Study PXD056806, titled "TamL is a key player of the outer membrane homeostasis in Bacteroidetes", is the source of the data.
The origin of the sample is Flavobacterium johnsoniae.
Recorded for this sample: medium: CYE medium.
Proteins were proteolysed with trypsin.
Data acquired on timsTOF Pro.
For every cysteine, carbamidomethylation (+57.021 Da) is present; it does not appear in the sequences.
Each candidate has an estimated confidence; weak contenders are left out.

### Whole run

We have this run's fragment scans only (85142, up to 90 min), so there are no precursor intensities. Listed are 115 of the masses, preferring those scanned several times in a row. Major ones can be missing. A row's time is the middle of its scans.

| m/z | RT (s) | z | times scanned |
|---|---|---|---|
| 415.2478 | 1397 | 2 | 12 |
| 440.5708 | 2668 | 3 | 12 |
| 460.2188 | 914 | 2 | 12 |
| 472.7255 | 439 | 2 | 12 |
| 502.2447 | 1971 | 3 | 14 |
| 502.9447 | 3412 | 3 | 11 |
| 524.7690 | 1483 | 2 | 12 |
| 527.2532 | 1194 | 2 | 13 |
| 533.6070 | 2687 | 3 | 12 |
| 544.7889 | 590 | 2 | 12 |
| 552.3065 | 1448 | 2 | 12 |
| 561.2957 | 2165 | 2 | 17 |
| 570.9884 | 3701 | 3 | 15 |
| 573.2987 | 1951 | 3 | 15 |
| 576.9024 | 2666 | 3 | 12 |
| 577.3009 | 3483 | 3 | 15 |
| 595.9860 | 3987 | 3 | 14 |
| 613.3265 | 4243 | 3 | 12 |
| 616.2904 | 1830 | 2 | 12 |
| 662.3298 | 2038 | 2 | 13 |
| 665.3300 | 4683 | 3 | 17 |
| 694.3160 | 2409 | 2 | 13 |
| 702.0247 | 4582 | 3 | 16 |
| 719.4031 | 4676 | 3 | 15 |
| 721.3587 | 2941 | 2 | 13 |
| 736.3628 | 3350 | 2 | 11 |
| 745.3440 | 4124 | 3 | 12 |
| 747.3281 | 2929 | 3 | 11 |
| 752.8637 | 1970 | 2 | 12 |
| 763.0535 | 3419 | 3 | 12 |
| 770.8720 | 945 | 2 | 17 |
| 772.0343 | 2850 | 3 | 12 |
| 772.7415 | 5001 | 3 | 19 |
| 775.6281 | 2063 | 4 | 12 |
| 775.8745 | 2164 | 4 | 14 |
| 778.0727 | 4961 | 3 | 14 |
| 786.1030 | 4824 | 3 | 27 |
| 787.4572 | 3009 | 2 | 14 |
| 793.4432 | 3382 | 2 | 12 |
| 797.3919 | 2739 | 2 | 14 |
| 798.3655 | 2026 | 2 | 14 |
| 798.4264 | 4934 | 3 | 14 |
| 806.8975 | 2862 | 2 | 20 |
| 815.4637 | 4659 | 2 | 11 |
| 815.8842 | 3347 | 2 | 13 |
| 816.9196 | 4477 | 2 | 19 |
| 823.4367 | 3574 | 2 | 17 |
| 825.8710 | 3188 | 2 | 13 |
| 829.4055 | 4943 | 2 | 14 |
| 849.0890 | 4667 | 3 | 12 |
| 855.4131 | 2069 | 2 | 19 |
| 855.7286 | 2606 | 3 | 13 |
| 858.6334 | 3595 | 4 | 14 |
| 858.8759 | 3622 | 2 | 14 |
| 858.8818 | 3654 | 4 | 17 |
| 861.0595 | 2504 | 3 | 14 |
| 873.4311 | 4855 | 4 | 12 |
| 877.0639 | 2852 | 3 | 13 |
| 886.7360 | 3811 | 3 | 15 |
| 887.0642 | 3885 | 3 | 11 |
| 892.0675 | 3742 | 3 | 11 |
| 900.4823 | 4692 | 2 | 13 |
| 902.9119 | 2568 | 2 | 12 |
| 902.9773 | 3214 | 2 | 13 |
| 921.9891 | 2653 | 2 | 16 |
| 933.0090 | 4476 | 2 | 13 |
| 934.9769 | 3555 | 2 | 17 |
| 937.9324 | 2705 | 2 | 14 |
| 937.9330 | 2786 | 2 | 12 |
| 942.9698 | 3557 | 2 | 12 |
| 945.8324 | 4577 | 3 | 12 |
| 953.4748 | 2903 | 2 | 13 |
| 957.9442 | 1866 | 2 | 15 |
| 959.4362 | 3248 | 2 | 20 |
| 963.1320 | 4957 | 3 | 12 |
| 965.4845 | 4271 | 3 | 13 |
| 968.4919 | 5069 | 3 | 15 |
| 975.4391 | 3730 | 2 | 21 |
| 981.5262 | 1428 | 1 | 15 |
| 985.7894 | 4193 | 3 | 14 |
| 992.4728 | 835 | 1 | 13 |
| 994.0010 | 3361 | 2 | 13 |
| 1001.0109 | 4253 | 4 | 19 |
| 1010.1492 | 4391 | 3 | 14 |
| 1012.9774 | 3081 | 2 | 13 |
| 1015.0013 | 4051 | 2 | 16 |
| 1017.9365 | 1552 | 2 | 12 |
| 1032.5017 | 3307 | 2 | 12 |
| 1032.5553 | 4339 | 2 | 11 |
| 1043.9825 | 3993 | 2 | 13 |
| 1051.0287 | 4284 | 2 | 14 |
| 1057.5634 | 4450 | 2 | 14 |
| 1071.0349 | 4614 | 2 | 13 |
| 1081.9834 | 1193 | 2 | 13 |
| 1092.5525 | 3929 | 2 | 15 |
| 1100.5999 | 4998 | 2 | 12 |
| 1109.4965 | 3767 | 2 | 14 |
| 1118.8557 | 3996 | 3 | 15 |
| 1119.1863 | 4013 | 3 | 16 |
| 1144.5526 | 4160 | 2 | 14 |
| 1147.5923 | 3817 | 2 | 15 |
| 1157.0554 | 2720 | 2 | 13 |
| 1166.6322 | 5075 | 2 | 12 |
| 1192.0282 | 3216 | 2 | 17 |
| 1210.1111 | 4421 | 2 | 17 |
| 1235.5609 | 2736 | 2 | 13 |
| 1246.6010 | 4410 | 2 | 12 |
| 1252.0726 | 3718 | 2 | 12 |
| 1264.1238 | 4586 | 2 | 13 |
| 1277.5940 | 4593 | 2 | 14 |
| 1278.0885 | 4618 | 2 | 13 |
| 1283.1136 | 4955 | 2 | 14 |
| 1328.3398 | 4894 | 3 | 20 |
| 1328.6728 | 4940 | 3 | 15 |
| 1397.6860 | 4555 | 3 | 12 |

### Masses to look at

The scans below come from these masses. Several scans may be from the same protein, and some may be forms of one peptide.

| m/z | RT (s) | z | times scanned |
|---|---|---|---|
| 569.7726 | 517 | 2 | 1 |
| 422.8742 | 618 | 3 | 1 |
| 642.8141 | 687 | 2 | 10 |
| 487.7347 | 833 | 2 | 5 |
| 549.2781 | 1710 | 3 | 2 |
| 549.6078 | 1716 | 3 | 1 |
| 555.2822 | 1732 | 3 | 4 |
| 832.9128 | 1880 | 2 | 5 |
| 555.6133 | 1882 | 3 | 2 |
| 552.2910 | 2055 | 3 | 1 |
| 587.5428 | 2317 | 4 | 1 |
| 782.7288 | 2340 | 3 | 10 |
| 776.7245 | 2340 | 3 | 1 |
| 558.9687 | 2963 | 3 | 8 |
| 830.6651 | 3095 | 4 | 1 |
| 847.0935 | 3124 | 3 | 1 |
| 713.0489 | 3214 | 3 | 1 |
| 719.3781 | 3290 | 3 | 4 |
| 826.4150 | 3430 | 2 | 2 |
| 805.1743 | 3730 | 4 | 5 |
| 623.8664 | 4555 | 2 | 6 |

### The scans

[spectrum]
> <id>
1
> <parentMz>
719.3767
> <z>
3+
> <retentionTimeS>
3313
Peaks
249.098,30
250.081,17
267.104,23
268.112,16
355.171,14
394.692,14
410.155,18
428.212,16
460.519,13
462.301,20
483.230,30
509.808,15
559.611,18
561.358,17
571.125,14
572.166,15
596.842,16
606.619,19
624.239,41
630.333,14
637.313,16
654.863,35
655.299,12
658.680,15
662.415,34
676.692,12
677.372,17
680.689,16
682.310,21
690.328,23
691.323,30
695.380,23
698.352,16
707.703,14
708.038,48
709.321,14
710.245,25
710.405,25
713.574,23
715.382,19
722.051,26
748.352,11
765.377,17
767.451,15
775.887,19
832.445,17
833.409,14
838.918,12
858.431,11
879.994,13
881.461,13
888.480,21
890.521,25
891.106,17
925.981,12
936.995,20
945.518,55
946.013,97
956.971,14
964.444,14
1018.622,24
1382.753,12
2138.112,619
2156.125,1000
Best candidate: Q[Deamidated]HNQDLINSSKDLTVLTTK
Confidence: probable, 85%
Competing matches: QHN[Deamidated]QDLINSSKDLTVLTTK - outside chance, 10%
Localization is not certain.
From: Chemotaxis protein MotB (SAMN05444388_11065, A0A1M5SNU0)
Matched peaks, taking the likeliest candidate:
p: 2156.125
y17(2+) isotope: 946.013
y17(2+): 945.518
b5: 624.239
y6: 662.415
b12(2+): 691.323
b2-18: 249.098
y13(2+): 710.405
y8: 890.521
y9: 1018.622
b2: 267.104
b12-18(2+): 682.310
y16(2+): 888.480
y4: 462.301
y17-17(2+): 936.995
b2-17: 250.081
y5: 561.358
y11(2+): 596.842
y9(2+): 509.808
b8: 964.444
y16-17(2+): 879.994
b15-18(2+): 838.918

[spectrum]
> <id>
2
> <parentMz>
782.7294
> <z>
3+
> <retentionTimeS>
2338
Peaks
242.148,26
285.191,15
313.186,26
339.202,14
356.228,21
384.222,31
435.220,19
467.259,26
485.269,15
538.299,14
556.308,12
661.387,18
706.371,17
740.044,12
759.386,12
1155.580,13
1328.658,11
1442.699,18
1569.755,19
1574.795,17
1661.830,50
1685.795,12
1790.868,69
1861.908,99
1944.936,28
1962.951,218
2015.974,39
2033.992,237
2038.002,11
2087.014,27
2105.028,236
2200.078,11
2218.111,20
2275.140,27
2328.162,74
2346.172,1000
Best candidate: AGLAATAESYKQHNQDLINSSK
Confidence: secure, 99%
From: Chemotaxis protein MotB (SAMN05444388_11065, A0A1M5SNU0)
Matched peaks:
p: 2346.172
y18: 2033.992
y19: 2105.028
y17: 1962.951
y16: 1861.908
y15: 1790.868
y14: 1661.830
y18-18: 2015.974
b5: 384.222
y17-18: 1944.936
y21: 2275.140
y19-18: 2087.014
b4: 313.186
b6-18: 467.259
b3: 242.148
a5: 356.228
y20: 2218.111
y4: 435.220
y6: 661.387
b14: 1442.699
y12(2+): 706.371
y13: 1574.795
a4: 285.191
b6: 485.269
b7-18: 538.299
y10: 1155.580
y20(3+): 740.044
b7: 556.308
b16: 1685.795
y7-17: 759.386
b21: 2200.078
b13: 1328.658

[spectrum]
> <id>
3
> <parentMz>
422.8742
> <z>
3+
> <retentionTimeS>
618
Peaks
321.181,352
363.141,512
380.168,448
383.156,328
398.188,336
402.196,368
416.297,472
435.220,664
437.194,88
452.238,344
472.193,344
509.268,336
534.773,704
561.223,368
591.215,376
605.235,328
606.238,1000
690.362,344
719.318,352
Compared with scan 2, the neutral mass is about 1079.57 Da lighter. Shared peaks include that scan's y4. Shifted by that mass: that scan's b14 to 363.141 (b3 here), b16 to 606.238 (b5 here).
Best candidate: [Gln->pyro-Glu]-QHNQDLINSSK
Confidence: secure, 99%
From: Chemotaxis protein MotB (SAMN05444388_11065, A0A1M5SNU0)
Matched peaks:
b5: 606.238
y4: 435.220
b3: 363.141
internal HNQ: 380.168
y3: 321.181
b6: 719.318

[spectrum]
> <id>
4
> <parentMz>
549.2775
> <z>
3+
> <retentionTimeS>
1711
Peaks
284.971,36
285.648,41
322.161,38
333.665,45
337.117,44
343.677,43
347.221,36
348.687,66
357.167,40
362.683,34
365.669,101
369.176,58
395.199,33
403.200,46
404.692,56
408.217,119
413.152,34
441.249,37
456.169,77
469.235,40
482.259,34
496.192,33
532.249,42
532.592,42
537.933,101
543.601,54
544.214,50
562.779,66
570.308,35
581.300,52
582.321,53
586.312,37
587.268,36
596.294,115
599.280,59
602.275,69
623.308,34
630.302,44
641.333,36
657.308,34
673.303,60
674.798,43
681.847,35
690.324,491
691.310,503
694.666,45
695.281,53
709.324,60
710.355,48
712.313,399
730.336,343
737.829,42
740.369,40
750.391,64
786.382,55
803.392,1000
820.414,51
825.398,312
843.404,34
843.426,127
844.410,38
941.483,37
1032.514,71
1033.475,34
Best candidate: QKETQDLLNSCT[Dehydrated]VK
Confidence: outside chance, 15%
Competing matches: QKETQDLLNS[Dehydrated]CTVK - outside chance, 10%
Localization is not certain.
From: Chemotaxis protein MotB (SAMN05444388_11065, A0A1M5SNU0), if the peptide is right
Matched peaks, taking the likeliest candidate:
y6: 690.324
b6-18: 712.313
b6: 730.336
b7-18: 825.398
b7: 843.426
b6(2+): 365.669
y13-18(2+): 750.391
y6-17: 673.303
b3-17: 369.176
y7-17: 786.382
p-17(3+): 543.601
b4-18: 469.235

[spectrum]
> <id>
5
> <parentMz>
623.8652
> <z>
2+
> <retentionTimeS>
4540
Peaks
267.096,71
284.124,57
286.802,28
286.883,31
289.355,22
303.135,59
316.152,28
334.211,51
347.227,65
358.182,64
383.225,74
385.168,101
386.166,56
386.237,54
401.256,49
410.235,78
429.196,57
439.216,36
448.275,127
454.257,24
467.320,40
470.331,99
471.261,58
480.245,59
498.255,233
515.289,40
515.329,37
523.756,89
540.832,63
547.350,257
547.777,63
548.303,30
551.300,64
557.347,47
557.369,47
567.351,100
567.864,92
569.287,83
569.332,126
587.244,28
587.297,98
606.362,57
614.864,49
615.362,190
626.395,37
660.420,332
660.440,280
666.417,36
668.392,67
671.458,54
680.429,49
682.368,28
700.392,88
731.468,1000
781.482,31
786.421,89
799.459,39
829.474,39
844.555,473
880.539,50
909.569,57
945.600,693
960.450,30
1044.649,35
Best candidate: DSVTLALVTSLK
Confidence: secure, 99%
From: Chemotaxis protein MotB (SAMN05444388_11065, A0A1M5SNU0)
Matched peaks:
y7: 731.468
y9: 945.600
y8: 844.555
y6: 660.420
y5: 547.350
b5-18: 498.255
p-17(2+): 615.362
y4: 448.275
b4-18: 385.168
b6: 587.297
b7: 700.392
b6-18: 569.287
y3: 347.227
b3-18: 284.124
p-18(2+): 614.864
y11-18(2+): 557.347
b8: 799.459
y10: 1044.649
b7-18: 682.368

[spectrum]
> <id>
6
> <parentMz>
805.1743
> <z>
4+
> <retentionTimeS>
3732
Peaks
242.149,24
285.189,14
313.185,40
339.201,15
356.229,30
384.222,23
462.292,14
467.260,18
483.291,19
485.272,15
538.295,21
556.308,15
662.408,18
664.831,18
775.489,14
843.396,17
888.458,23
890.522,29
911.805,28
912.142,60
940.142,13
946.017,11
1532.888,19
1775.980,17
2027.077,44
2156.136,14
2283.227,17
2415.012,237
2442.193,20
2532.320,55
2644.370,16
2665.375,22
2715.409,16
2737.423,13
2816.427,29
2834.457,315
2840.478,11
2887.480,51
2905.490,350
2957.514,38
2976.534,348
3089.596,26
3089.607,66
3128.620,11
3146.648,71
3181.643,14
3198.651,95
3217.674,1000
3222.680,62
Compared with scan 2, this peptide measures about 871.50 Da heavier. Recurring here: that scan's b3, b4, b5, b6 and b7. Shifted by that mass: that scan's y6 to 1532.888 (y14 here), y10 to 2027.077 (y18 here), y17 to 2834.457 (y25 here), y18 to 2905.490 (y26 here), y19 to 2976.534 (y27 here).
Best candidate: AGLAATAESYKQHNQDLINSSKDLTVLTTK
Confidence: secure, 99%
From: Chemotaxis protein MotB (SAMN05444388_11065, A0A1M5SNU0)
Matched peaks:
p: 3217.674
y26: 2905.490
y27: 2976.534
y25: 2834.457
y29: 3146.648
y28: 3089.607
y24(3+) isotope: 912.142
y26-18: 2887.480
y18: 2027.077
b4: 313.185
a5: 356.229
y8: 890.522
y25-18: 2816.427
y24(3+): 911.805
b3: 242.149
b5: 384.222
b7-18: 538.295
y14: 1532.888
b13(2+): 664.831
b6-18: 467.260
y6: 662.408
b16(2+): 843.396
y20: 2283.227
y16: 1775.980
y24-18: 2715.409
y23-18: 2644.370
b6: 485.272
b7: 556.308
y4: 462.292
y7: 775.489
y29-18: 3128.620

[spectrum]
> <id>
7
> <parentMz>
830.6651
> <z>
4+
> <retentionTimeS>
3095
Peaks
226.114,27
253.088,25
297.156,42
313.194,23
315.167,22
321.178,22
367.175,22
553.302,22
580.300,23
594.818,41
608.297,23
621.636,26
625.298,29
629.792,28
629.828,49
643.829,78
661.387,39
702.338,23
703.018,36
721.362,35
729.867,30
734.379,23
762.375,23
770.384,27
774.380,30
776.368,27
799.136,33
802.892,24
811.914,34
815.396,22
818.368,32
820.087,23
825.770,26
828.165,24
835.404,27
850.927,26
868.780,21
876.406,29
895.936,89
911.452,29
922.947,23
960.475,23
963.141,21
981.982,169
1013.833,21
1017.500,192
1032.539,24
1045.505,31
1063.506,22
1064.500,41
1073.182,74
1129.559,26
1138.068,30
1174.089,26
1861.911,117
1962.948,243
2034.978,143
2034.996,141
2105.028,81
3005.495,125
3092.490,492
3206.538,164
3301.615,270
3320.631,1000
Compared with scan 2, this peptide measures about 973.46 Da heavier. Shared peaks include that scan's y6, y16, y17 and y19.
Best candidate: LNSCLEEKAGLAATAESYKQHNQDLINSSK
Confidence: probable, 90%
From: Chemotaxis protein MotB (SAMN05444388_11065, A0A1M5SNU0)
Matched peaks:
y28: 3092.490
y17: 1962.948
y18(2+): 1017.500
y17(2+): 981.982
y29: 3206.538
y27: 3005.495
y16: 1861.911
y15(2+): 895.936
y19: 2105.028
b12(2+): 643.829
b3-18: 297.156
y6: 661.387
b14-17(2+): 721.362
b9: 1045.505
y21(2+): 1138.068
b14(2+): 729.867
y25(3+): 911.452
y21-17(2+): 1129.559
b11(2+): 608.297
y19(3+): 702.338
y16-17(2+): 922.947
y3: 321.178
b3: 315.167

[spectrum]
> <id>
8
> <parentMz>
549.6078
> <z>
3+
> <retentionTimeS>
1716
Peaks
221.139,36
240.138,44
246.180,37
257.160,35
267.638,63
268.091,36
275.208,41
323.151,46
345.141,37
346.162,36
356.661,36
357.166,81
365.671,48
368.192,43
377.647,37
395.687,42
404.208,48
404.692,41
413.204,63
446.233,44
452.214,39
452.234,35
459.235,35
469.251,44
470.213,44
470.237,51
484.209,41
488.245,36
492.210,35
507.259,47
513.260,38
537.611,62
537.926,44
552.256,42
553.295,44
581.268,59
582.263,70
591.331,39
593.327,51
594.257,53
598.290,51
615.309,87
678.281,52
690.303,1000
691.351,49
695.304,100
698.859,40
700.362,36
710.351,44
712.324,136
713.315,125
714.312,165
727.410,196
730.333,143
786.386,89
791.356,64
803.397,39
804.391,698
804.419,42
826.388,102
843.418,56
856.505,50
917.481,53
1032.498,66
Best candidate: [Gln->pyro-Glu]-QKETQDLLNSCTVK
Confidence: secure, 99%
From: Chemotaxis protein MotB (SAMN05444388_11065, A0A1M5SNU0)
Matched peaks:
y7-17: 804.391
b6: 713.315
b7: 826.388
b6-18: 695.304
y9-17: 1032.498
b5-17: 581.268
y8-17: 917.481
b5: 598.290
b8(2+): 470.237
y4: 507.259
b2: 240.138
b7-18(2+): 404.692
y7-18: 803.397
b4-18: 452.214
y2: 246.180
internal TQD: 345.141
y6-17(2+): 346.162
y8-17(2+): 459.235

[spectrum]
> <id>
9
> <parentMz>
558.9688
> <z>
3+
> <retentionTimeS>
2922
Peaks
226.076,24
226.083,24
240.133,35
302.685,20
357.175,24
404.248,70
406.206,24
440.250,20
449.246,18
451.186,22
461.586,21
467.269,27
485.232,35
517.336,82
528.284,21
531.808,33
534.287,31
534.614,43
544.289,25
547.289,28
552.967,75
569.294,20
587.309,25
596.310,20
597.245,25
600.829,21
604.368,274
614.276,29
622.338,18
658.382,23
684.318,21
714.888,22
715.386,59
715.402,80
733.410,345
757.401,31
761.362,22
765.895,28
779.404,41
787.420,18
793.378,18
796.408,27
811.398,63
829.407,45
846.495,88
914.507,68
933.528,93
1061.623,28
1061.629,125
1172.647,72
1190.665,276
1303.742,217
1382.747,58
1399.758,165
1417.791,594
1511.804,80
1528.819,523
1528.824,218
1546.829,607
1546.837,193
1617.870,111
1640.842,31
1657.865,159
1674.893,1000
Best candidate: GAENLEKSLESLKEK
Confidence: secure, 99%
From: Chemotaxis protein MotB (SAMN05444388_11065, A0A1M5SNU0)
Matched peaks:
p: 1674.893
y13: 1546.829
y12: 1417.791
y13-18: 1528.819
y6: 733.410
y10: 1190.665
y5: 604.368
y11: 1303.742
b13: 1399.758
y14: 1617.870
y8: 933.528
y7: 846.495
y4: 517.336
y6-18: 715.402
p-18(3+): 552.967
y10-18: 1172.647
y3: 404.248
b8-18: 811.398
b8: 829.407
b5: 485.232
b6: 614.276
y9: 1061.623
y8(2+): 467.269
b6-17: 597.245
b8-18(2+): 406.206
internal ENL: 357.175
y5(2+): 302.685

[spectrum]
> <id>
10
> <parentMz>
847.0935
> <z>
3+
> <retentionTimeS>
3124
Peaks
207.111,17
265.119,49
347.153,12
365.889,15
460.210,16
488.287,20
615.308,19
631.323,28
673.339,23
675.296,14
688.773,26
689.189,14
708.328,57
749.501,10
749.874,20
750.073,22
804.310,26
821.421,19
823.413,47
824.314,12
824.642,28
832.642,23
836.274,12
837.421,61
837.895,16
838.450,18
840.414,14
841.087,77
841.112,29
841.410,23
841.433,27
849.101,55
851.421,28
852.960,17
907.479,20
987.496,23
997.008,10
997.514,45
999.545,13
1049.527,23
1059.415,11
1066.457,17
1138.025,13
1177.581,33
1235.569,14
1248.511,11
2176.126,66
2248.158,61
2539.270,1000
Best candidate: EYAALEAKQKETQDLLNSCTVK
Confidence: probable, 90%
From: Chemotaxis protein MotB (SAMN05444388_11065, A0A1M5SNU0)
Matched peaks:
p: 2539.270
p-18(3+): 841.087
y19: 2176.126
y6: 708.328
a2: 265.119
y14-18(2+): 823.413
y10: 1177.581
b15-17(2+): 851.421
b11(2+): 631.323
b12-17(2+): 673.339
p-17(3+): 841.410
y9: 1049.527
b16-18(2+): 907.479
y7: 821.421

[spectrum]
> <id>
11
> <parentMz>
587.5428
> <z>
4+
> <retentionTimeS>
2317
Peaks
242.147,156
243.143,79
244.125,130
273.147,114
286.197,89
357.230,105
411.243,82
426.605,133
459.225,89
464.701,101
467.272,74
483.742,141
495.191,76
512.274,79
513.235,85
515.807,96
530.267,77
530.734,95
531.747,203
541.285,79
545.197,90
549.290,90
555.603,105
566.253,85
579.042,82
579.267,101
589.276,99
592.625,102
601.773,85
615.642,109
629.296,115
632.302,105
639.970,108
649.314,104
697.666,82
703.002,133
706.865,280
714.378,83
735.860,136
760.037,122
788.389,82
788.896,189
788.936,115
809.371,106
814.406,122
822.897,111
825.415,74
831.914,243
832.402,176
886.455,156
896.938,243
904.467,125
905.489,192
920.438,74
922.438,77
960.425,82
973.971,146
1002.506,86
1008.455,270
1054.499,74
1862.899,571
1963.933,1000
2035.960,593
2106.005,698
Best candidate: AGLAATAESYKQHN[Deamidated]QDLINSSK
Confidence: outside chance, 35%
Competing matches: AGLAATAESYKQ[Deamidated]HNQDLINSSK - outside chance, 25%; AGLAATAESYKQHNQDLIN[Deamidated]SSK - outside chance, 5%
Localization is not certain.
From: Chemotaxis protein MotB (SAMN05444388_11065, A0A1M5SNU0), if the peptide is right
Matched peaks, taking the likeliest candidate:
y17: 1963.933
y19: 2106.005
y16: 1862.899
y12(2+): 706.865
y14(2+): 831.914
b3: 242.147
y8-18: 886.455
y17-17(2+): 973.971
y8: 904.467
y14-18(2+): 822.897
y13(2+): 788.389

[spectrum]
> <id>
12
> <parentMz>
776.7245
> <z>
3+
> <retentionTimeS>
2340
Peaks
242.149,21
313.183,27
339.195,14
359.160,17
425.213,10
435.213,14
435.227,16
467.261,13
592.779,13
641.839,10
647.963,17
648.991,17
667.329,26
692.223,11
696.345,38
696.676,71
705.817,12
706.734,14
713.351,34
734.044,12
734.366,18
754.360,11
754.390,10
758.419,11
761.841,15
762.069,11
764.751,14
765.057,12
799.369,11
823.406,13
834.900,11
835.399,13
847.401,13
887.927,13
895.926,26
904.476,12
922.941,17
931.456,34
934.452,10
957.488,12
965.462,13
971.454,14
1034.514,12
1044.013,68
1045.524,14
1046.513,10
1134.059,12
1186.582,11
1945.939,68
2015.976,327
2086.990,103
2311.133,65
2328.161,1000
Best candidate: AGLAAT[Dehydrated]AESYKQHNQDLINSSK
Confidence: uncertain, 40%
From: Chemotaxis protein MotB (SAMN05444388_11065, A0A1M5SNU0), if the peptide is right
Matched peaks:
y18: 2015.976
y19: 2086.990
y19(2+): 1044.013
y16(2+): 931.456
b4: 313.183
y15(2+): 895.926
b8: 667.329
b3: 242.149
y16-17(2+): 922.941
b11: 1045.524
y4: 435.213
b6: 467.261
y8: 904.476
b9: 754.360
y7-18: 758.419

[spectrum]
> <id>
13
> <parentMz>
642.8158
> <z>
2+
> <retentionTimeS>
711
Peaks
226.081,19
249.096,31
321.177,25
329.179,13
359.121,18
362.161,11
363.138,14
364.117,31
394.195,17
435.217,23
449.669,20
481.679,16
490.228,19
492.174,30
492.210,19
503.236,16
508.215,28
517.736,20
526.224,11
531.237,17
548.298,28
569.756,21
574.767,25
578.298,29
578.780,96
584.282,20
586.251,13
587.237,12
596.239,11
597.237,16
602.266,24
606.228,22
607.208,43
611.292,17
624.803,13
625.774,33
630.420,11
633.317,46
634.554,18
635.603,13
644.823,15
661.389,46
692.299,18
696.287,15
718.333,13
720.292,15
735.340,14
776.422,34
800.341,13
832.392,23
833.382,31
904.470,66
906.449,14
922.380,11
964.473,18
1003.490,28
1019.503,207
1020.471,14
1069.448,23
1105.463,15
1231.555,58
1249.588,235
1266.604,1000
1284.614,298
Best candidate: QHN[Deamidated]QDLINSSK
Confidence: probable, 95%
From: Chemotaxis protein MotB (SAMN05444388_11065, A0A1M5SNU0)
Matched peaks:
p: 1284.614
y9: 1019.503
y10(2+): 578.780
y8: 904.470
y6: 661.389
b5-17: 607.208
y7: 776.422
b2-17: 249.096
b7-17: 833.382
b4-17: 492.174
y5: 548.298
y3: 321.177
b7-18: 832.392
y4: 435.217
b5-18: 606.228
b10(2+): 569.756
b9-17(2+): 517.736
internal N[Deamidated]QD: 359.121
b6-17: 720.292
b3-18: 363.138

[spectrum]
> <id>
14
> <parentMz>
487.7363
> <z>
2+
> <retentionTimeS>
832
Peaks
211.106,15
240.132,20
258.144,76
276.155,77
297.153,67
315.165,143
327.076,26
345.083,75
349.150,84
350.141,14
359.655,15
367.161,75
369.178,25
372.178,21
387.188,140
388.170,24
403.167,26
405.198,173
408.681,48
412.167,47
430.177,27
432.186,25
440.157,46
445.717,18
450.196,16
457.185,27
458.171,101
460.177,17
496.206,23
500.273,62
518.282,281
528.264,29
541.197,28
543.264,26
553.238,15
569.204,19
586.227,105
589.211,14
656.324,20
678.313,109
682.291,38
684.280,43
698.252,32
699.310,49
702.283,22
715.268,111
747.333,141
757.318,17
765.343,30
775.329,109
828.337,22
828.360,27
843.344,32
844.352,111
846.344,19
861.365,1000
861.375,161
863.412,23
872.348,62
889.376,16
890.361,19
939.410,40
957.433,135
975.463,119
Best candidate: LNS[Dehydrated]CLEEK
Confidence: probable, 90%
From: Chemotaxis protein MotB (SAMN05444388_11065, A0A1M5SNU0)
Matched peaks:
y4: 518.282
y3: 405.198
y7: 861.375
y6: 747.333
y3-18: 387.188
y7-17: 844.352
y5: 678.313
y2: 276.155
y2-18: 258.144
b3: 297.153
y4-18: 500.273
b6: 699.310
b4-17: 440.157
b6-17: 682.291
b4: 457.185
b7: 828.360
y3-17: 388.170
internal LEE: 372.178
b5-17: 553.238
b2-17: 211.106

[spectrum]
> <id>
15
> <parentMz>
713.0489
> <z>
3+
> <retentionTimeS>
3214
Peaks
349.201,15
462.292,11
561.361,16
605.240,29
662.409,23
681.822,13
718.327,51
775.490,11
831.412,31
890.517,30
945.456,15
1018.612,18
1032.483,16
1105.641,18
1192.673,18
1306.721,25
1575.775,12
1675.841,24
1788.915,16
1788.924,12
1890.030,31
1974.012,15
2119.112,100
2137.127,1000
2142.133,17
Relative to scan 1, this peptide measures about 18.98 Da lighter. Shared peaks include that scan's y4, y5, y6, y8 and y9. Shifted by that mass, divided by the ion's charge: scan 1's b8 to 945.456, b12(2+) to 681.822.
Best candidate: QHNQD[Dehydrated]LINSSKDLTVLTTK
Confidence: favoured, 80%
From: Chemotaxis protein MotB (SAMN05444388_11065, A0A1M5SNU0), if the peptide is right
Matched peaks:
p: 2137.127
b6: 718.327
b7: 831.412
y8: 890.517
b5: 605.240
y12: 1306.721
b15: 1675.841
y6: 662.409
y10: 1105.641
y11: 1192.673
y9: 1018.612
b9: 1032.483
y5: 561.361
b18-17: 1974.012
b8: 945.456
b12(2+): 681.822
b16: 1788.924
y4: 462.292
y7: 775.490

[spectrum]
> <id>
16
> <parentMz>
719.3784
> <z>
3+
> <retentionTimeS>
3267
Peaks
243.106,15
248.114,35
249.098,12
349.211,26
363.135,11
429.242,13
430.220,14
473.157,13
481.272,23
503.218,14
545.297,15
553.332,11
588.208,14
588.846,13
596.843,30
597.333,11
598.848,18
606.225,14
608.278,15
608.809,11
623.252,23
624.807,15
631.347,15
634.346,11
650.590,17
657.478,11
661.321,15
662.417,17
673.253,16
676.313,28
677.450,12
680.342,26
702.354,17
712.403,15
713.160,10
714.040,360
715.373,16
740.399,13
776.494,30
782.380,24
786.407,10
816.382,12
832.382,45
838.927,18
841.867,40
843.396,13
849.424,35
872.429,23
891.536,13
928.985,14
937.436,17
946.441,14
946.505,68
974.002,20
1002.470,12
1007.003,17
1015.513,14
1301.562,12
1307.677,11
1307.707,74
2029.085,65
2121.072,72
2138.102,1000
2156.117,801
Best candidate: QHNQDLIN[Deamidated]SSKDLTVLTTK
Confidence: probable, 85%
From: Chemotaxis protein MotB (SAMN05444388_11065, A0A1M5SNU0)
Matched peaks:
p: 2156.117
y12: 1307.707
b7-17: 832.382
b7: 849.424
b2-18: 248.114
y11(2+): 596.843
y3: 349.211
b5: 623.252
b15-18(2+): 838.927
y6: 662.417
b11-18(2+): 624.807
b5-17: 606.225
b8-18: 946.441
b2-17: 249.098
y10(2+): 553.332
b3-17: 363.135

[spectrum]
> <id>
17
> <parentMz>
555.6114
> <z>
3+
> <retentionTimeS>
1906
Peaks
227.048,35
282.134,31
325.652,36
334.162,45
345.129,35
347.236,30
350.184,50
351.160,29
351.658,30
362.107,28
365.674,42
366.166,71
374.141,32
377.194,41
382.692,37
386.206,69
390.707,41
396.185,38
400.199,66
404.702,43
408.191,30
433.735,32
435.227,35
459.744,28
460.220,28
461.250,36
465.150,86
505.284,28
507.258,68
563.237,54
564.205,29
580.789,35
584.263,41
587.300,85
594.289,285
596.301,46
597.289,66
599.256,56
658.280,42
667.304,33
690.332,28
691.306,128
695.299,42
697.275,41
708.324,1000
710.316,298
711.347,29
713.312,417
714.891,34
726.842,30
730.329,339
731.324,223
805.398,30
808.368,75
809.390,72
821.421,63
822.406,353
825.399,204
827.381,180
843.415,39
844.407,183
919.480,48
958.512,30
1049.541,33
Compared with scan 8, the neutral mass is about 18.01 Da heavier. Recurring here: scan 8's y4. Shifted by that mass: scan 8's b6 to 731.324, b7 to 844.407.
Best candidate: QKETQ[Deamidated]DLLNSCTVK
Confidence: probable, 90%
Competing matches: Q[Deamidated]KETQDLLNSCTVK - outside chance, 5%
Localization is not certain.
From: Chemotaxis protein MotB (SAMN05444388_11065, A0A1M5SNU0)
Matched peaks, taking the likeliest candidate:
y6: 708.324
b6-18: 713.312
b12(2+): 710.316
y5: 594.289
b6: 731.324
b7: 844.407
b7-17: 827.381
y6-17: 691.306
b6(2+): 366.166
b3: 386.206
y4: 507.258
y7: 821.421
b5-17: 599.256
y10-18(2+): 580.789
y9: 1049.541
y3: 347.236
y6-18: 690.332

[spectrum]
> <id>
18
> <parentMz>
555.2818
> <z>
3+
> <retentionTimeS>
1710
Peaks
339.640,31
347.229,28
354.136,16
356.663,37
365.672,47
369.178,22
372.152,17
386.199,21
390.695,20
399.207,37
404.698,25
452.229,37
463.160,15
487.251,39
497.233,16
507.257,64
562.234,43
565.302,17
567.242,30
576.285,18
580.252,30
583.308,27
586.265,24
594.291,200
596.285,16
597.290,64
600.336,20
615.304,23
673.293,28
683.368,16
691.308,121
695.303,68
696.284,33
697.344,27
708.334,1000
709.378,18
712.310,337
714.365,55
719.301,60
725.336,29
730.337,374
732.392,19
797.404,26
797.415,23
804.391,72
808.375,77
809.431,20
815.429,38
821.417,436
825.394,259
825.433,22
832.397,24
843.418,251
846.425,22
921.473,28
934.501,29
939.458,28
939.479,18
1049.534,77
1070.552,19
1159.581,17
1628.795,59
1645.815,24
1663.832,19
Against scan 17, this peptide measures about 0.99 Da lighter. Shared peaks include scan 17's b3, y3, y4, y5, y6, y7 and y9. Shifted by that mass, divided by the ion's charge: that scan's b6 to 730.337, b6(2+) to 365.672, b7 to 843.418.
Best candidate: QKETQDLLNSCTVK
Confidence: secure, 99%
From: Chemotaxis protein MotB (SAMN05444388_11065, A0A1M5SNU0)
Matched peaks:
y6: 708.334
y7: 821.417
b6: 730.337
b7: 843.418
y5: 594.291
y6-17: 691.308
y9: 1049.534
y7-17: 804.391
y4: 507.257
b6(2+): 365.672
b4: 487.251
a7: 815.429
b6-18(2+): 356.663
y8: 934.501
y3: 347.229
b5: 615.304
b3-17: 369.178
b3: 386.199
b9: 1070.552
p: 1663.832
b8-17: 939.479
y5-18: 576.285
y10-18: 1159.581
internal NSCT: 463.160

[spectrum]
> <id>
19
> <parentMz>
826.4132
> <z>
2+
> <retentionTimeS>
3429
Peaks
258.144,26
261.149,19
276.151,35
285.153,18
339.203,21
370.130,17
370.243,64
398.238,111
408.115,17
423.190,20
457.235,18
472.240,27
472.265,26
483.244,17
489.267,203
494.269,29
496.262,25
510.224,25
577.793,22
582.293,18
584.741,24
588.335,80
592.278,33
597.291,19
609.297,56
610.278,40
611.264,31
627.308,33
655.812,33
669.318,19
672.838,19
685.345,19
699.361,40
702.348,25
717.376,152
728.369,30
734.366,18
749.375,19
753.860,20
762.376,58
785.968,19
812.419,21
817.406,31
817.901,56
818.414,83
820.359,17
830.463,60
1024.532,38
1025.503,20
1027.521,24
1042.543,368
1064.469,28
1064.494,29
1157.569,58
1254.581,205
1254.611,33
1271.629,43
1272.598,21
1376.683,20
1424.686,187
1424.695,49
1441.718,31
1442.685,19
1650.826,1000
Best candidate: GAVGIN[Ammonia-loss]DPDIEVNVEK
Confidence: favoured, 75%
From: Chemotaxis protein MotB (SAMN05444388_11065, A0A1M5SNU0), if the peptide is right
Matched peaks:
y9: 1042.543
y11: 1254.581
y4: 489.267
y6: 717.376
b5: 398.238
y5: 588.335
a5: 370.243
y7: 830.463
y14(2+): 762.376
y10: 1157.569
p-17(2+): 817.901
y13: 1424.695
y6-18: 699.361
b7: 610.278
y9-18: 1024.532
y2: 276.151
b7-18: 592.278
p-18(2+): 817.406
b11: 1064.494
y4-17: 472.240
y2-18: 258.144
y9-17: 1025.503
internal IN[Ammonia-loss]DP: 423.190
y14-17(2+): 753.860
b14: 1376.683
b4: 285.153

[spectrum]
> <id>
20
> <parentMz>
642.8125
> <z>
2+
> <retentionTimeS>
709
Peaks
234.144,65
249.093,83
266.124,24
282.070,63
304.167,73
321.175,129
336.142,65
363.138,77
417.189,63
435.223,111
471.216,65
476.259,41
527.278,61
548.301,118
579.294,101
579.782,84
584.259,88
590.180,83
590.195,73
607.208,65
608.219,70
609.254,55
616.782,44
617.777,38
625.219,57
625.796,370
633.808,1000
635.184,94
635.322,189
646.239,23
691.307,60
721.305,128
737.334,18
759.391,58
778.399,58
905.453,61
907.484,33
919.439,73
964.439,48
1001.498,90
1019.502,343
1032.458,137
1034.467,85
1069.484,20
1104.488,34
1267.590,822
Same precursor as scan 13 and at about the same time. A modification may sit on another residue here, which would move the fragments between the two sites. The peaks in common include scan 13's y3, y4, y5 and y9.
Best candidate: QHNQ[Deamidated]DLINSSK
Confidence: probable, 90%
Competing matches: QHN[Deamidated]QDLINSSK - outside chance, 5%
Localization is not certain.
From: Chemotaxis protein MotB (SAMN05444388_11065, A0A1M5SNU0)
Matched peaks, taking the likeliest candidate:
p-18(2+): 633.808
y9: 1019.502
y3: 321.175
y5: 548.301
y4: 435.223
y9-18: 1001.498
b9-17: 1034.467
b3-17: 363.138
y2: 234.144
b5-17: 607.208
b7-17(2+): 417.189
y8: 905.453
y7-17: 759.391
b8: 964.439
b2: 266.124

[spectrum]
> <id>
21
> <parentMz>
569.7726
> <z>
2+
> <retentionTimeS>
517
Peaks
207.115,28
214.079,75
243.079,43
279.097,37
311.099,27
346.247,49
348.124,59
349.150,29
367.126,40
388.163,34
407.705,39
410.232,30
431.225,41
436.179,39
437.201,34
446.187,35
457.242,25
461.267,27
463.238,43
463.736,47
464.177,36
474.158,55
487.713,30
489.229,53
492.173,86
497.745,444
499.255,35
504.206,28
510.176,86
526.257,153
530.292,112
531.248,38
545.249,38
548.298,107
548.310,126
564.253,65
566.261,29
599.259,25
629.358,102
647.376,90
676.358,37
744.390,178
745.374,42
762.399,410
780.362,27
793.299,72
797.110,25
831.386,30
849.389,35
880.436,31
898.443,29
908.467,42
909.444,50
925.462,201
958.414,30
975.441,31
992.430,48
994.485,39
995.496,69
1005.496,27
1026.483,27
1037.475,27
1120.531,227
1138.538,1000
Best candidate: SGS[Dehydrated]YDVSDKAK
Confidence: probable, 90%
From: Chemotaxis protein MotB (SAMN05444388_11065, A0A1M5SNU0)
Matched peaks:
p: 1138.538
y9(2+): 497.745
y7: 762.399
y8: 925.462
y7-18: 744.390
y10(2+): 526.257
y5: 548.310
y5-18: 530.292
y6-18: 629.358
y6: 647.376
b5: 492.173
b3: 214.079
b8: 793.299
b5-18: 474.158
y9-17(2+): 489.229
y3: 346.247
b10: 992.430
y8(2+) isotope: 463.736
y8(2+): 463.238
y7-17: 745.374
y9: 994.485
internal YD: 279.097
a5: 464.177
b10-18(2+): 487.713
y4: 461.267

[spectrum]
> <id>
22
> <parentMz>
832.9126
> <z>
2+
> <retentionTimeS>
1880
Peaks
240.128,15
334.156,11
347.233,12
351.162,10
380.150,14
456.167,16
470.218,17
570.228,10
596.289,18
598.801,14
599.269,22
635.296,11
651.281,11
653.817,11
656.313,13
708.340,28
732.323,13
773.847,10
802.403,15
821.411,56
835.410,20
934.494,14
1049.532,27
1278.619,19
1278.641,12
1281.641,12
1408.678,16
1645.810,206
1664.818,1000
Best candidate: QKETQ[Deamidated]DLLNSCTVK
Confidence: uncertain, 45%
Competing matches: Q[Deamidated]KETQDLLNSCTVK - outside chance, 20%
Localization is not certain.
From: Chemotaxis protein MotB (SAMN05444388_11065, A0A1M5SNU0), if the peptide is right
Matched peaks, taking the likeliest candidate:
p: 1664.818
y7: 821.411
y6: 708.340
y9: 1049.532
b5-17: 599.269
b4-17: 470.218
y12: 1408.678
y8: 934.494
y3: 347.233
b11-17(2+): 651.281

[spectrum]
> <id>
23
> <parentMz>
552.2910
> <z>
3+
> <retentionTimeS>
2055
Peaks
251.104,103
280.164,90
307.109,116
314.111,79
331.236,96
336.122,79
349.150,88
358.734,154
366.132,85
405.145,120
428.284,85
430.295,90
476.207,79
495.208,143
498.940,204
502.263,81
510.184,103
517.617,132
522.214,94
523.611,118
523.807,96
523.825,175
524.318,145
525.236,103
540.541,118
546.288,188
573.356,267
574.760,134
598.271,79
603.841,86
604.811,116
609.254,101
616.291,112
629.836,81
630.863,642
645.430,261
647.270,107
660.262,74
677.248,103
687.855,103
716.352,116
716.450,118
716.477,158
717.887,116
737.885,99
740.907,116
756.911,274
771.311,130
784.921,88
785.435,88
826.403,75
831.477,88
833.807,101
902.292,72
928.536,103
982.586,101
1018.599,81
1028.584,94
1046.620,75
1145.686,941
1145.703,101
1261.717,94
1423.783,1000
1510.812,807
Best candidate: SGSYDVSDKAKSVLAK
Confidence: secure, 99%
From: Chemotaxis protein MotB (SAMN05444388_11065, A0A1M5SNU0)
Matched peaks:
y13: 1423.783
y11: 1145.686
y14: 1510.812
y12(2+): 630.863
y11(2+): 573.356
y6: 645.430
p-18(3+): 546.288
y7: 716.477
y7(2+): 358.734
internal SY: 251.104
b5: 510.184
b6: 609.254
y3: 331.236
y10(2+): 523.807
y4: 430.295
internal SYD: 366.132
internal KSVL: 428.284
y10: 1046.620

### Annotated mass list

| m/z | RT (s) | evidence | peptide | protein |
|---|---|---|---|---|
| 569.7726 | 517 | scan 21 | SGS[Dehydrated]YDVSDKAK | Chemotaxis protein MotB (A0A1M5SNU0) |
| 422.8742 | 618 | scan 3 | [Gln->pyro-Glu]-QHNQDLINSSK | Chemotaxis protein MotB (A0A1M5SNU0) |
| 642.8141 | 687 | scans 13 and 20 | QHN[Deamidated]QDLINSSK | Chemotaxis protein MotB (A0A1M5SNU0) |
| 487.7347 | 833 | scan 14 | LNS[Dehydrated]CLEEK | Chemotaxis protein MotB (A0A1M5SNU0) |
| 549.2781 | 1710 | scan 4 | QKETQDLLNSCT[Dehydrated]VK (only a guess) | Chemotaxis protein MotB (A0A1M5SNU0), if the peptide is right |
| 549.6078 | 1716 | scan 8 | [Gln->pyro-Glu]-QKETQDLLNSCTVK | Chemotaxis protein MotB (A0A1M5SNU0) |
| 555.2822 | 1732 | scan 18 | QKETQDLLNSCTVK | Chemotaxis protein MotB (A0A1M5SNU0) |
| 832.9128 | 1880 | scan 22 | QKETQ[Deamidated]DLLNSCTVK (only a guess) | Chemotaxis protein MotB (A0A1M5SNU0), if the peptide is right |
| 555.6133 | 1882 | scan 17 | QKETQ[Deamidated]DLLNSCTVK (site uncertain) | Chemotaxis protein MotB (A0A1M5SNU0) |
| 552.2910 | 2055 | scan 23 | SGSYDVSDKAKSVLAK | Chemotaxis protein MotB (A0A1M5SNU0) |
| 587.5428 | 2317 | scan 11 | AGLAATAESYKQHN[Deamidated]QDLINSSK (only a guess) | Chemotaxis protein MotB (A0A1M5SNU0), if the peptide is right |
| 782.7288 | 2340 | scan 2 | AGLAATAESYKQHNQDLINSSK | Chemotaxis protein MotB (A0A1M5SNU0) |
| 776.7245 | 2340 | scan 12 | AGLAAT[Dehydrated]AESYKQHNQDLINSSK (only a guess) | Chemotaxis protein MotB (A0A1M5SNU0), if the peptide is right |
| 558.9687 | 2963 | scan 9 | GAENLEKSLESLKEK | Chemotaxis protein MotB (A0A1M5SNU0) |
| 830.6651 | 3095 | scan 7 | LNSCLEEKAGLAATAESYKQHNQDLINSSK | Chemotaxis protein MotB (A0A1M5SNU0) |
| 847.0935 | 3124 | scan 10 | EYAALEAKQKETQDLLNSCTVK | Chemotaxis protein MotB (A0A1M5SNU0) |
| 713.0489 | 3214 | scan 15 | QHNQD[Dehydrated]LINSSKDLTVLTTK (uncertain) | Chemotaxis protein MotB (A0A1M5SNU0), if the peptide is right |
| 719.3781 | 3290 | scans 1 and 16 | QHNQDLIN[Deamidated]SSKDLTVLTTK | Chemotaxis protein MotB (A0A1M5SNU0) |
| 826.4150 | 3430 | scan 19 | GAVGIN[Ammonia-loss]DPDIEVNVEK (uncertain) | Chemotaxis protein MotB (A0A1M5SNU0), if the peptide is right |
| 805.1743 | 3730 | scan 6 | AGLAATAESYKQHNQDLINSSKDLTVLTTK | Chemotaxis protein MotB (A0A1M5SNU0) |
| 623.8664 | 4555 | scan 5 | DSVTLALVTSLK | Chemotaxis protein MotB (A0A1M5SNU0) |

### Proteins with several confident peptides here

- Scans 1, 2, 3, 5, 6, 7, 8, 9, 10, 13, 14, 16, 17, 18, 20, 21 and 23: 12 peptides of Chemotaxis protein MotB (SAMN05444388_11065, A0A1M5SNU0). These scans cover residues 22-96, 111-122 and 153-168 of its 277 residues. Scans 4, 11, 12, 15, 19 and 22 may belong here too.